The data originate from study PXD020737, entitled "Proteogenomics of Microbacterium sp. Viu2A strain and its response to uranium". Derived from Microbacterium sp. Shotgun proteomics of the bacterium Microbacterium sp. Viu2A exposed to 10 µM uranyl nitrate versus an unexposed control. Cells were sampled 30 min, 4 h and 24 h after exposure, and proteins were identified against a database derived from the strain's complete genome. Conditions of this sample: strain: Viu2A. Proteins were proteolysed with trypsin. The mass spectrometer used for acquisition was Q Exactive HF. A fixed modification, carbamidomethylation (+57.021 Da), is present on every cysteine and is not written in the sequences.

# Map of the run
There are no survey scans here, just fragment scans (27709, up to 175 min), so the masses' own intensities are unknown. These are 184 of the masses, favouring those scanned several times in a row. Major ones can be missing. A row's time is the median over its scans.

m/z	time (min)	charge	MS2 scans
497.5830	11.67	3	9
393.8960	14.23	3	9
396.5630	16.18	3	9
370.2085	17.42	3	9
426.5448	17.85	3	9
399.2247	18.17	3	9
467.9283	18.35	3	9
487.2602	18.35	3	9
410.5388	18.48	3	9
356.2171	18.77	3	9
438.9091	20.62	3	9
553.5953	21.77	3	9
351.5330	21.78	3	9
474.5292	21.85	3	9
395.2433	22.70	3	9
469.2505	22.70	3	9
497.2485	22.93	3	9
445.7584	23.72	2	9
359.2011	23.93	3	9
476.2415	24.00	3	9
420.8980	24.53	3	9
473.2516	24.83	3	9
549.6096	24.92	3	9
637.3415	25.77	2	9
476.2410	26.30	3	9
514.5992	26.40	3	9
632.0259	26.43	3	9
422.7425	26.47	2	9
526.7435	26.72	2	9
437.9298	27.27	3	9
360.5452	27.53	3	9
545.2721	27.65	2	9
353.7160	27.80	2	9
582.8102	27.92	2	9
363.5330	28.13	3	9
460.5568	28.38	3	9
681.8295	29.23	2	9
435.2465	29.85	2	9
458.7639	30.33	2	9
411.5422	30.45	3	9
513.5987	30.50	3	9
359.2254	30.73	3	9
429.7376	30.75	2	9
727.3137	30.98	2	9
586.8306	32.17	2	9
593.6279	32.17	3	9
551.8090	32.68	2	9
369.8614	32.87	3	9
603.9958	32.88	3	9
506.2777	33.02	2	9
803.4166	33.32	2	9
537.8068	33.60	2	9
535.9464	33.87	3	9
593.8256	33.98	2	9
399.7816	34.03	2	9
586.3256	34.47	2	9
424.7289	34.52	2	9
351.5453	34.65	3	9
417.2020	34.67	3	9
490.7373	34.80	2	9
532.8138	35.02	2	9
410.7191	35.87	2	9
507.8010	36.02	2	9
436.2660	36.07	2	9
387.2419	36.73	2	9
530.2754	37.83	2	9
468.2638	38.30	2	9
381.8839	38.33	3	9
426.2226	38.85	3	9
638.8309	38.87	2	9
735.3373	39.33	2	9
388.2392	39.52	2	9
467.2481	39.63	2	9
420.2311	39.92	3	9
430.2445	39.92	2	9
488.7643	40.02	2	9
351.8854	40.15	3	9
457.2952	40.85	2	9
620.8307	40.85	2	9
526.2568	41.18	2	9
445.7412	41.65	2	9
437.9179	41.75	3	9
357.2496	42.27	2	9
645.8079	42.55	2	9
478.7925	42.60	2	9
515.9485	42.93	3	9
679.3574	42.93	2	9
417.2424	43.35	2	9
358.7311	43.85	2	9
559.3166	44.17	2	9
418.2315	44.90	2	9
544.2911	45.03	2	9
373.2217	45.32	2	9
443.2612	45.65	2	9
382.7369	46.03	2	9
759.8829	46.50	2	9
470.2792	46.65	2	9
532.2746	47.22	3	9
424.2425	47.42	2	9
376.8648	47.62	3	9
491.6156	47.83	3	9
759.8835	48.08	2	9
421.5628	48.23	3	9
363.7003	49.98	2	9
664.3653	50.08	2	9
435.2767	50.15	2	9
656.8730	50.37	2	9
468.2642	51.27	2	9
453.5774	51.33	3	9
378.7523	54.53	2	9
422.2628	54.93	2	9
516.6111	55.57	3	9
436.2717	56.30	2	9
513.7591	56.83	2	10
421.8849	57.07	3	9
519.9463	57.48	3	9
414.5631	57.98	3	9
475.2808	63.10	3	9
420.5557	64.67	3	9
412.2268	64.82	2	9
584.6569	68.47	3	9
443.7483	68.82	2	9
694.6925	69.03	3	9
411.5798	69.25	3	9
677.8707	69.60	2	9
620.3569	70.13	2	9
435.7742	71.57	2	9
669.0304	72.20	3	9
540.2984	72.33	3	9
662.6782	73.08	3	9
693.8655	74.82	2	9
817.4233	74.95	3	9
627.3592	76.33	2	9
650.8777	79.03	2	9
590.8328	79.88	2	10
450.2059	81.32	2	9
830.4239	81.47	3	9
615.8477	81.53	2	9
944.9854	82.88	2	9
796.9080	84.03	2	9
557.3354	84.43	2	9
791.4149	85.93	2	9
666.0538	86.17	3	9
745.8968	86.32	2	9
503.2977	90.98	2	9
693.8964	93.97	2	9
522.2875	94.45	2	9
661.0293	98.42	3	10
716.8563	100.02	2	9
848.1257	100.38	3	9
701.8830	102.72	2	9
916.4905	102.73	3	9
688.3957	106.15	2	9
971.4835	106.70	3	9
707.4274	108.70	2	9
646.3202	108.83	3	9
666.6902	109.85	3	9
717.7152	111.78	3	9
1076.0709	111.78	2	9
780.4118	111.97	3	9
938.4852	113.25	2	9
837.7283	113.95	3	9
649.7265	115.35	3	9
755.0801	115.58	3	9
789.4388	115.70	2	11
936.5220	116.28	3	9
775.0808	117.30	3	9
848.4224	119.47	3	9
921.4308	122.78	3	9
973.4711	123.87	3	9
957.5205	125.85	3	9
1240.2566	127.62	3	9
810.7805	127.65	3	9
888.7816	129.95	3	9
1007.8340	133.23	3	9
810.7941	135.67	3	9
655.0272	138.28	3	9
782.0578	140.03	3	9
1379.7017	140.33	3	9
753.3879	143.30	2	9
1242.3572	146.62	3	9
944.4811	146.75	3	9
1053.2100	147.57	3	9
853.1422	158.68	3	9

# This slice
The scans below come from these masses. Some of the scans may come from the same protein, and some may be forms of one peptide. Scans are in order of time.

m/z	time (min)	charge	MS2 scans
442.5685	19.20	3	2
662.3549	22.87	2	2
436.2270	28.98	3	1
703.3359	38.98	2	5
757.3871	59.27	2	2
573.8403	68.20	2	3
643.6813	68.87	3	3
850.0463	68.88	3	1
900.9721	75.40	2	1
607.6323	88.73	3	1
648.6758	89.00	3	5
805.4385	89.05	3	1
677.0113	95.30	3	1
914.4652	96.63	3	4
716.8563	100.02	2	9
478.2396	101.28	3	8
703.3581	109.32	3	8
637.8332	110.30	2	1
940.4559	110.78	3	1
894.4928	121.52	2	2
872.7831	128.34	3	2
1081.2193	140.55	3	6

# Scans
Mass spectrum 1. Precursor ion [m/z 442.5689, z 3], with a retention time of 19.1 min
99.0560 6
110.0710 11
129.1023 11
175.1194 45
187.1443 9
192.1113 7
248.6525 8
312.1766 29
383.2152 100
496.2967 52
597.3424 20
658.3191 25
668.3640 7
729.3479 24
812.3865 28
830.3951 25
Fragment annotation: 110.07 (H immonium), 175.12 (y1), 192.11 (y3++), 248.65 (y4++), 312.18 (y2), 383.22 (y3), 496.30 (y4), 597.34 (y5), 658.32 (b6), 729.35 (b7), 812.39 (b8-H2O), 830.40 (b8)
Match: GSVREEATLAHR
Assignment confidence: 99%
Source protein: Isocitrate lyase (aceA, A0AAD3X355, Microbacterium maritypicum)

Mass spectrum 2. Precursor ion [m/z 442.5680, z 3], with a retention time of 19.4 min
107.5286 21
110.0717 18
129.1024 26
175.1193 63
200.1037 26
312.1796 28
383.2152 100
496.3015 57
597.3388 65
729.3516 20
Same precursor as scan 1 and at about the same time. The peaks in common include that scan's b7, y1, y2, y3, y4 and y5.
Fragment annotation: 110.07 (H immonium), 175.12 (y1), 312.18 (y2), 383.22 (y3), 496.30 (y4), 597.34 (y5), 729.35 (b7)
Match: GSVREEATLAHR
Assignment confidence: 90%
Source protein: Isocitrate lyase (aceA, A0AAD3X355, Microbacterium maritypicum)

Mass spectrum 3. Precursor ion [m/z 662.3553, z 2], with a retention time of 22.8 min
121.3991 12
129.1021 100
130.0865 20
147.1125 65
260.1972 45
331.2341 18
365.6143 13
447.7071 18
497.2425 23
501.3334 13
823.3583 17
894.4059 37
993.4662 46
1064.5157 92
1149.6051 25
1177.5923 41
Fragment annotation: 129.10 (y1-H2O), 130.09 (y1-NH3), 147.11 (y1), 260.20 (y2), 331.23 (y3), 447.71 (b8++), 497.24 (b9++), 501.33 (y5), 823.36 (b7), 894.41 (b8), 993.47 (b9), 1064.52 (b10), 1149.61 (a11), 1177.59 (b11)
Match: AIHDRDDAVALK
Assignment confidence: 90%
Source protein: 50S ribosomal protein L9 (rplI, A0ACD4B6M7, Microbacterium maritypicum)

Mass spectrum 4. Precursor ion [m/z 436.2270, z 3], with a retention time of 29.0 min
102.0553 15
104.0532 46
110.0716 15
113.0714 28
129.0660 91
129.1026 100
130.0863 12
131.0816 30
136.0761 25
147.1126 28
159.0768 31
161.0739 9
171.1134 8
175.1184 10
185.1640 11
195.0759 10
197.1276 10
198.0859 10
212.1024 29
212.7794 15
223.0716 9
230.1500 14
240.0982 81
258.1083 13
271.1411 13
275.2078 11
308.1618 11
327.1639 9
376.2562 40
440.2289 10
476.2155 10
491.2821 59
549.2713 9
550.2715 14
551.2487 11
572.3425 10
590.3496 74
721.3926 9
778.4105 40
Fragment annotation: 102.06 (a1), 104.05 (M immonium), 129.10 (y1-H2O), 130.09 (y1-NH3), 131.08 (GT-CO internal), 147.11 (y1), 159.08 (GT internal), 171.11 (LG internal), 230.15 (TK internal), 240.10 (b2-H2O), 258.11 (b2), 275.21 (y2), 376.26 (y3), 440.23 (y8++), 491.28 (y4), 572.34 (y5-H2O), 590.35 (y5), 721.39 (y6), 778.41 (y7)
Match: EQLGTGMVDTKK
Assignment confidence: 99%
Source protein: Translation elongation factor Ts (tsf, A0ACD4B1G6, Microbacterium maritypicum)

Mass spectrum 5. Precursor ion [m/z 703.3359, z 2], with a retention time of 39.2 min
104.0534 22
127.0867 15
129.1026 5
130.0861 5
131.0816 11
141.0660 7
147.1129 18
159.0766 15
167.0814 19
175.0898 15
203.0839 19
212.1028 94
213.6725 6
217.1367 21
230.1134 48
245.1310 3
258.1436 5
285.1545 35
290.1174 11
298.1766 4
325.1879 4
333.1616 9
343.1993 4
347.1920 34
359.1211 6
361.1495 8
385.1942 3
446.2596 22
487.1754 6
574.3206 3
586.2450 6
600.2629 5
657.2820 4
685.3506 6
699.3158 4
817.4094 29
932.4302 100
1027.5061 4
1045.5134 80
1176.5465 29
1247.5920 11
Fragment annotation: 104.05 (M immonium), 129.10 (y1-H2O), 130.09 (y1-NH3), 131.08 (a2), 141.07 (b2-H2O), 147.11 (y1), 159.08 (b2), 175.09 (AM-CO internal), 203.08 (AM internal), 212.10 (b3-H2O), 217.14 (ML-CO internal), 230.11 (b3), 245.13 (ML internal), 258.14 (y2-H2O), 290.12 (SAM internal), 333.16 (a4), 347.19 (y3), 359.12 (DDQ internal), 361.15 (b4), 446.26 (y4), 487.18 (DDQQ internal), 574.32 (y5), 685.35 (y6-NH3), 817.41 (y7), 932.43 (y8), 1027.51 (y9-H2O), 1045.51 (y9), 1176.55 (y10), 1247.59 (y11)
Match: ASAMLDDQQVAEK
Assignment confidence: 99%
Source protein: Uncharacterized protein (MLI01_26230, A0A4Y4B7H5, Microbacterium maritypicum)

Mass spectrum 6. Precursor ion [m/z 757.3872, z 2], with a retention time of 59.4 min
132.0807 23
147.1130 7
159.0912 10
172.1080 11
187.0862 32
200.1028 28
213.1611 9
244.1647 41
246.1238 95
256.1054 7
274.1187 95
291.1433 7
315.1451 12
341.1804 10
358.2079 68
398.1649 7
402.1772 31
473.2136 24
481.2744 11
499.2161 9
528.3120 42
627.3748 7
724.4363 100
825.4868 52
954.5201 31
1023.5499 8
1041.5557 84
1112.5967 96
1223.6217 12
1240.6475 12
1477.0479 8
Fragment annotation: 147.11 (y1), 159.09 (W immonium), 172.11 (QA-CO internal), 200.10 (QA internal), 244.16 (y2), 246.12 (a2), 256.11 (b2-H2O), 274.12 (b2), 315.15 (WQ internal), 341.18 (y3-NH3), 358.21 (y3), 402.18 (b3), 473.21 (b4), 481.27 (PVGIN internal), 528.31 (y5), 627.37 (y6), 724.44 (y7), 825.49 (y8), 954.52 (y9), 1023.55 (y10-H2O), 1041.56 (y10), 1112.60 (y11), 1223.62 (y12-NH3), 1240.65 (y12)
Match: SWQASETPVGINPK
Assignment confidence: 99%
Source protein: DUF4191 domain-containing protein (PWF71_07630, A0AAJ5VE38, Microbacterium maritypicum)

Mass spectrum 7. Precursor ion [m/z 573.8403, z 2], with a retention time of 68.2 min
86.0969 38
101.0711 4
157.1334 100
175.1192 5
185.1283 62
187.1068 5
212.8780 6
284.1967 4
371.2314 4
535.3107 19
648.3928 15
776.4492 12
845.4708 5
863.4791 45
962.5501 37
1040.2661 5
Fragment annotation: 86.10 (L/I immonium), 101.07 (Q immonium), 157.13 (a2), 185.13 (b2), 187.11 (VS internal), 284.20 (b3), 371.23 (b4), 535.31 (y5), 648.39 (y6), 776.45 (y7), 845.47 (y8-H2O), 863.48 (y8), 962.55 (y9)
Match: AIVSQLTSSLK
Assignment confidence: 75%
Could also be: AIVSQLSTSLK 10%
Source protein: Alanine--tRNA ligase (alaS, A0A4Y4BA70, Microbacterium maritypicum), if the peptide is right

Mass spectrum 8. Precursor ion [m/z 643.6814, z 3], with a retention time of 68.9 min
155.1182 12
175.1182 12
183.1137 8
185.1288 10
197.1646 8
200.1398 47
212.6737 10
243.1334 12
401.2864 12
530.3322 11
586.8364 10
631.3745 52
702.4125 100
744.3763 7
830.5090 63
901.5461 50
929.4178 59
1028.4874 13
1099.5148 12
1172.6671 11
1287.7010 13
Fragment annotation: 175.12 (y1), 183.11 (b2-NH3), 185.13 (AL internal), 200.14 (b2), 243.13 (LE internal), 401.29 (y3), 530.33 (y4), 586.84 (y11++), 631.37 (y5), 702.41 (y6), 744.38 (y14++), 830.51 (y7), 901.55 (y8), 929.42 (b9), 1028.49 (b10), 1099.51 (b11), 1172.67 (y11), 1287.70 (y12)
Match: KALEEADGDVAKATEILR
Assignment confidence: 99%
Source protein: Translation elongation factor Ts (tsf, A0ACD4B1G6, Microbacterium maritypicum)

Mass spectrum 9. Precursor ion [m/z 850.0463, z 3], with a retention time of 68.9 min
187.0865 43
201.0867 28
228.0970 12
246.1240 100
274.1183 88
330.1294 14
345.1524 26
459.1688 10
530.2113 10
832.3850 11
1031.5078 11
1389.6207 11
Fragment annotation: 201.09 (y2-H2O), 246.12 (a2), 274.12 (b2), 330.13 (AEE internal), 345.15 (b3), 459.17 (AEEE internal), 832.39 (y9), 1031.51 (y11), 1389.62 (y14)
Match: SWAEEEAVEQGWDAKGDAKGQGAE
Assignment confidence: 60%
Source protein: SPOR domain-containing protein (NMQ05_08305, A0ACD4BAZ1, Microbacterium maritypicum), if the peptide is right

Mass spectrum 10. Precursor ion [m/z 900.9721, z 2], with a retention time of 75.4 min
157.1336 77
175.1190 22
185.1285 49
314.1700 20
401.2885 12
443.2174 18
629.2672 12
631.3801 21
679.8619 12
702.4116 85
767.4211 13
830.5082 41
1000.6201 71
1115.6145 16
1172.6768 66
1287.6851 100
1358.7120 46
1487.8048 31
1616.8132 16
Relative to scan 8, this peptide measures about 128.09 Da lighter. Shared peaks include that scan's y1, y3, y5, y6, y7, y11 and y12.
Fragment annotation: 157.13 (a2), 175.12 (y1), 185.13 (b2), 314.17 (b3), 401.29 (y3), 443.22 (b4), 629.27 (b6), 631.38 (y5), 679.86 (y13++), 702.41 (y6), 830.51 (y7), 1000.62 (y9), 1172.68 (y11), 1287.69 (y12), 1358.71 (y13), 1616.81 (y15)
Match: ALEEADGDVAKATEILR
Assignment confidence: 99%
Source protein: Translation elongation factor Ts (tsf, A0ACD4B1G6, Microbacterium maritypicum)

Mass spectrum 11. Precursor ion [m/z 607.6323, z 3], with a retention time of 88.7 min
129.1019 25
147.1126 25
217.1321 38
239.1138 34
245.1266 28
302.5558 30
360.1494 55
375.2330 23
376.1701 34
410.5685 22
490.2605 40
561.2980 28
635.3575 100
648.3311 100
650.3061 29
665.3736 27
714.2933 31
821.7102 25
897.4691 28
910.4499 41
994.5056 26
Fragment annotation: 129.10 (y1-H2O), 147.11 (y1), 239.11 (b2), 376.17 (PFM internal), 635.36 (y5), 714.29 (b6), 994.51 (y8)
Match: THM(ox)RGDLPFDPFMIK
Assignment confidence: 90%
Source protein: Uncharacterized protein (MLI01_26230, A0A4Y4B7H5, Microbacterium maritypicum)
Further peaks fit a co-eluting peptide: IGAVHSVVFGGFSADSLR, charge 3, m/z 606.99; its peaks: 375.23 (y3), 490.26 (y4), 561.30 (y5), 648.33 (y6)

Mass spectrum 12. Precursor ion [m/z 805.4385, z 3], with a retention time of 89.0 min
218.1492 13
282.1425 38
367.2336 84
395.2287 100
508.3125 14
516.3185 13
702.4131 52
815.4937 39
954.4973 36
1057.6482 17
Fragment annotation: 218.15 (y2), 282.14 (b3), 367.23 (a4), 395.23 (b4), 508.31 (b5), 516.32 (y5), 702.41 (y7), 815.49 (y8), 1057.65 (y10)
Match: (pyro)-QVALLEQDYAKDNKLSVAQVAK
Assignment confidence: 90%
Source protein: Translation elongation factor Ts (tsf, A0ACD4B1G6, Microbacterium maritypicum)

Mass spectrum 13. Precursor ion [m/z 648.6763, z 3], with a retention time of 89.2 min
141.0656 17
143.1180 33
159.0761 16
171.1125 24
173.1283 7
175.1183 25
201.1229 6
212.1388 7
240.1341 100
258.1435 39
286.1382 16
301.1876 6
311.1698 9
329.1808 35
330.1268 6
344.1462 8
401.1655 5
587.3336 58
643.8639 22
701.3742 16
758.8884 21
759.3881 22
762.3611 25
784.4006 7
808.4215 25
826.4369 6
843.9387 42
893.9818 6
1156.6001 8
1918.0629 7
Fragment annotation: 141.07 (b2-H2O), 143.12 (VA-CO internal), 159.08 (b2), 171.11 (VA internal), 173.13 (TV-CO internal), 175.12 (y1), 201.12 (TV internal), 240.13 (b3-H2O), 258.14 (b3), 286.14 (AVD internal), 301.19 (a4), 311.17 (b4-H2O), 329.18 (b4), 330.13 (VDD internal), 344.15 (DDI internal), 401.17 (AVDD internal), 587.33 (y5), 643.86 (y12++), 701.37 (y13++), 758.89 (y14++), 759.39 (y14++ M+1), 784.40 (y7-NH3), 808.42 (y15++), 843.94 (y16++), 1156.60 (y11-NH3)
Match: GTVAVDDIATTVVDAANRR
Assignment confidence: 90%
Source protein: Alanine--tRNA ligase (alaS, A0A4Y4BA70, Microbacterium maritypicum)

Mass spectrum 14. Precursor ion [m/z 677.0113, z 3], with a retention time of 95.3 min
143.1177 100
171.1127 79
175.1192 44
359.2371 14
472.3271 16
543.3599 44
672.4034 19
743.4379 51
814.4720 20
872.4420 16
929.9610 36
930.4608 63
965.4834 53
Fragment annotation: 143.12 (a2), 171.11 (b2), 175.12 (y1), 359.24 (y3), 472.33 (y4), 543.36 (y5), 672.40 (y6), 743.44 (y7), 814.47 (y8), 872.44 (y16++), 929.96 (y17++), 930.46 (y17++ M+1), 965.48 (y18++)
Match: VADDDETARELAAEAIALR
Assignment confidence: 99%
Source protein: Aminoglycoside phosphotransferase domain-containing protein (MLI01_17330, A0A4Y4B521, Microbacterium maritypicum)

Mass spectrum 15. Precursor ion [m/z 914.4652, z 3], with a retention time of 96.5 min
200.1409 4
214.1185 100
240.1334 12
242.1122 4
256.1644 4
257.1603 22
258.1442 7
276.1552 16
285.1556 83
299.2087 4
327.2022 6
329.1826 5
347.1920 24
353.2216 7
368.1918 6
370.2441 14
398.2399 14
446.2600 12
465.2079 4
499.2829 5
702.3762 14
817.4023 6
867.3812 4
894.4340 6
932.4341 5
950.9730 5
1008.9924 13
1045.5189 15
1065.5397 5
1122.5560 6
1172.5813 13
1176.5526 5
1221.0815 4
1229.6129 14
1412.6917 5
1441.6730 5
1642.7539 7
Against scan 5, this peptide measures about 1335.72 Da heavier. Recurring here: scan 5's y3, y4, y7, y8, y9 and y10.
Fragment annotation: 214.12 (b3), 256.16 (AAI internal), 257.16 (a4), 258.14 (y2-H2O), 276.16 (y2), 285.16 (b4), 327.20 (AAAI internal), 329.18 (y3-H2O), 347.19 (y3), 370.24 (a5), 398.24 (b5), 446.26 (y4), 499.28 (b6), 702.38 (y6), 817.40 (y7), 894.43 (y16++), 932.43 (y8), 950.97 (y17++), 1045.52 (y9), 1172.58 (y21++), 1176.55 (y10)
Match: AAAAITNLDLPERASAMLDDQQVAEK
Assignment confidence: 99%
Source protein: Uncharacterized protein (MLI01_26230, A0A4Y4B7H5, Microbacterium maritypicum)

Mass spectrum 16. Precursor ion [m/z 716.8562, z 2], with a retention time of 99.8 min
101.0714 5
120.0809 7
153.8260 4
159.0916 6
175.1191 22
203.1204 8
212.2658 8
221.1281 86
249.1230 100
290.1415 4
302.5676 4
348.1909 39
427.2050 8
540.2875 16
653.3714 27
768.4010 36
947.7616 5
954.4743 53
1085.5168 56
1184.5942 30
Fragment annotation: 120.08 (F immonium), 159.09 (W immonium), 175.12 (y1), 221.13 (a2), 249.12 (b2), 290.14 (y2), 348.19 (b3), 427.21 (y3), 540.29 (y4), 653.37 (y5), 768.40 (y6), 954.47 (y7), 1085.52 (y8), 1184.59 (y9)
Match: TFVMWDIIHDR
Assignment confidence: 75%
Could also be: TFVMWDLIHDR 25%
Source protein: Uncharacterized protein (MLI01_26230, A0A4Y4B7H5, Microbacterium maritypicum)

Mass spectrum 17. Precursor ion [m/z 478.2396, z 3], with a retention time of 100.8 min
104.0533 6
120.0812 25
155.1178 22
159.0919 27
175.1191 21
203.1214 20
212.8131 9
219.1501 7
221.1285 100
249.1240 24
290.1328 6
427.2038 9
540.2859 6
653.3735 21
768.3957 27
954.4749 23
Fragment annotation: 104.05 (M immonium), 120.08 (F immonium), 159.09 (W immonium), 175.12 (y1), 221.13 (a2), 249.12 (b2), 427.20 (y3), 540.29 (y4), 653.37 (y5), 768.40 (y6), 954.47 (y7)
Match: TFVMWDIIHDR
Assignment confidence: 75%
Could also be: TFVMWDLIHDR 25%
Source protein: Uncharacterized protein (MLI01_26230, A0A4Y4B7H5, Microbacterium maritypicum)

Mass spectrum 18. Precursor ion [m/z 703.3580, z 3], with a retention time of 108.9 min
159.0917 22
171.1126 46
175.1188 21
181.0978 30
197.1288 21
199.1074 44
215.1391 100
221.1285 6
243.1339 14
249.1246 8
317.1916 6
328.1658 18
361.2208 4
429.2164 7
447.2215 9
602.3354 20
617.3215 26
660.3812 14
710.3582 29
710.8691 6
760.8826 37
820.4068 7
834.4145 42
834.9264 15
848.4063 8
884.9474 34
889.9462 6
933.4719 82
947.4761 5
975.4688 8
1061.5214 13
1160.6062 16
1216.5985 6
Fragment annotation: 159.09 (W immonium), 171.11 (PT-CO internal), 175.12 (y1), 181.10 (PT-H2O internal), 199.11 (PT internal), 215.14 (a2), 221.13 (TF-CO internal), 243.13 (b2), 249.12 (TF internal), 317.19 (y3), 447.22 (PTFT internal), 602.34 (y5), 617.32 (y11++), 710.36 (y12++), 760.88 (y13++), 834.41 (y14++), 884.95 (y15++), 933.47 (y16++), 975.47 (y8-NH3), 1216.60 (y11-NH3)
Match: EIPTFTWGAIFQDREAAR
Assignment confidence: 99%
Source protein: Uncharacterized protein (MLI01_26230, A0A4Y4B7H5, Microbacterium maritypicum)

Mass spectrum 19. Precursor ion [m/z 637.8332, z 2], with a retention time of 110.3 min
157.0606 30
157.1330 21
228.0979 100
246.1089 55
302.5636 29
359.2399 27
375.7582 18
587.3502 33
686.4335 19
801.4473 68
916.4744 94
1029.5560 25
Fragment annotation: 157.06 (b2-H2O), 228.10 (b3-H2O), 246.11 (b3), 359.24 (y3), 587.35 (y5), 801.45 (y7), 916.47 (y8), 1029.56 (y9)
Match: SSALDDVLDAIR
Assignment confidence: 90%
Source protein: Response regulator (PWF71_05645, A0AAJ6ASL8, Microbacterium maritypicum)

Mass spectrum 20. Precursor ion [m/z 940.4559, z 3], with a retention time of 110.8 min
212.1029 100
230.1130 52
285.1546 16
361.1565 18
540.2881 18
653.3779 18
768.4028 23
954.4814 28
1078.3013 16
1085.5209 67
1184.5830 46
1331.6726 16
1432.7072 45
Fragment annotation: 212.10 (b3-H2O), 230.11 (b3), 361.16 (b4), 540.29 (y4), 653.38 (y5), 768.40 (y6), 954.48 (y7), 1085.52 (y8), 1184.58 (y9), 1331.67 (y10), 1432.71 (y11)
Match: ASAMLDDQQVAEKTFVMWDIIHDR
Assignment confidence: 90%
Source protein: Uncharacterized protein (MLI01_26230, A0A4Y4B7H5, Microbacterium maritypicum)

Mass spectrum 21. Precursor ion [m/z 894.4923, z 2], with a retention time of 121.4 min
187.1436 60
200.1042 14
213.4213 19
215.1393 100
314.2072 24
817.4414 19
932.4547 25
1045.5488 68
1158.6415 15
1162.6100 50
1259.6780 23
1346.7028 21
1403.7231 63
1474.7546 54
Fragment annotation: 187.14 (a2), 215.14 (b2), 314.21 (b3), 817.44 (y7), 932.45 (y8), 1045.55 (y9), 1158.64 (y10), 1259.68 (y11), 1346.70 (y12), 1403.72 (y13), 1474.75 (y14)
Match: TLVAGSTILDLALDETR
Assignment confidence: 99%
Source protein: Alanine--tRNA ligase (alaS, A0A4Y4BA70, Microbacterium maritypicum)

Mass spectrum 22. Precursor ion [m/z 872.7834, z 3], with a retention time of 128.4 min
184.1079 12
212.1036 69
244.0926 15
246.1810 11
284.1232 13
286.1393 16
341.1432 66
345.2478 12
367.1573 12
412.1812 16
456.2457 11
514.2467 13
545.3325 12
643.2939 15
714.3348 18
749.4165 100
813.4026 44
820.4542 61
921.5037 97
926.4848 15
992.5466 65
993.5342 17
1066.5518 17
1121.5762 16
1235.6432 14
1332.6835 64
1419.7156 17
Fragment annotation: 184.11 (PN-CO internal), 212.10 (PN internal), 244.09 (NE internal), 246.18 (y2), 286.14 (IGD internal), 341.14 (PNE internal), 345.25 (y3), 412.18 (PNEA internal), 456.25 (b5), 545.33 (y5), 749.42 (y7), 813.40 (b8), 820.45 (y8), 921.50 (y9), 926.48 (b9), 992.55 (y10), 1066.55 (b11-H2O), 1121.58 (y11), 1235.64 (y12), 1332.68 (y13), 1419.72 (y14)
Match: AVIGDLDELASLSPNEATAGFAEVVK
Assignment confidence: 99%
Source protein: 3-dehydroquinate synthase (aroB, A0AAD3ZZV6, Microbacterium maritypicum)

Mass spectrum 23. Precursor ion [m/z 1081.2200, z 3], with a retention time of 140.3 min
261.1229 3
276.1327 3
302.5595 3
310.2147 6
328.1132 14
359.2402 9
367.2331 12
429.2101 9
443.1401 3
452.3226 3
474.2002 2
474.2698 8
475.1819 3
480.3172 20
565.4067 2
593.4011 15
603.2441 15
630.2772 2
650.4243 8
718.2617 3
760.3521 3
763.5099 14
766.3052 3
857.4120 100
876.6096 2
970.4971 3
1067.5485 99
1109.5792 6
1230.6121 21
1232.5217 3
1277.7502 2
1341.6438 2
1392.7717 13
Fragment annotation: no assignments
Match: unidentified

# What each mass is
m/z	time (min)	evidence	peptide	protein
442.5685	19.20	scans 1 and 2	GSVREEATLAHR	aceA
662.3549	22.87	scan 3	AIHDRDDAVALK	rplI
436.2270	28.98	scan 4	EQLGTGMVDTKK	tsf
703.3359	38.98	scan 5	ASAMLDDQQVAEK	Uncharacterized protein (A0A4Y4B7H5)
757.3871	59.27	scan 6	SWQASETPVGINPK	DUF4191 domain-containing protein (A0AAJ5VE38)
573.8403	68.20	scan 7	AIVSQLTSSLK (uncertain)	alaS, if the peptide is right
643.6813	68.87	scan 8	KALEEADGDVAKATEILR	tsf
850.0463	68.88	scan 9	SWAEEEAVEQGWDAKGDAKGQGAE (uncertain)	SPOR domain-containing protein (A0ACD4BAZ1), if the peptide is right
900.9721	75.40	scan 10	ALEEADGDVAKATEILR	tsf
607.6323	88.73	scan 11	THM(ox)RGDLPFDPFMIK	Uncharacterized protein (A0A4Y4B7H5)
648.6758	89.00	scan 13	GTVAVDDIATTVVDAANRR	alaS
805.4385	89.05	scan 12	(pyro)-QVALLEQDYAKDNKLSVAQVAK	tsf
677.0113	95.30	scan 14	VADDDETARELAAEAIALR	Aminoglycoside phosphotransferase domain-containing protein (A0A4Y4B521)
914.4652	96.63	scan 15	AAAAITNLDLPERASAMLDDQQVAEK	Uncharacterized protein (A0A4Y4B7H5)
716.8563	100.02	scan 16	TFVMWDIIHDR (I or L uncertain)	Uncharacterized protein (A0A4Y4B7H5)
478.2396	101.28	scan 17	TFVMWDIIHDR (I or L uncertain)	Uncharacterized protein (A0A4Y4B7H5)
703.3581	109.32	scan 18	EIPTFTWGAIFQDREAAR	Uncharacterized protein (A0A4Y4B7H5)
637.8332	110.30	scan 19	SSALDDVLDAIR	Response regulator (A0AAJ6ASL8)
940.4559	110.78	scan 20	ASAMLDDQQVAEKTFVMWDIIHDR	Uncharacterized protein (A0A4Y4B7H5)
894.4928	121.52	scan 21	TLVAGSTILDLALDETR	alaS
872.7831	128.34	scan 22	AVIGDLDELASLSPNEATAGFAEVVK	aroB
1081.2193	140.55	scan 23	not assigned	-

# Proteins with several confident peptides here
- Scans 4, 8, 10 and 12: 4 peptides of Translation elongation factor Ts (tsf, A0ACD4B1G6, Microbacterium maritypicum). These scans cover residues 14-42 and 238-259 of its 275 residues.
- Scans 5, 11, 15, 16, 17, 18 and 20: 6 peptides of Uncharacterized protein (MLI01_26230, A0A4Y4B7H5, Microbacterium maritypicum). These scans cover residues 197-214 and 221-272 of its 479 residues.
- Scans 13 and 21: 2 peptides of Alanine--tRNA ligase (alaS, A0A4Y4BA70, Microbacterium maritypicum). These scans cover residues 367-383 and 547-565 of its 886 residues. Scan 7 may belong here too.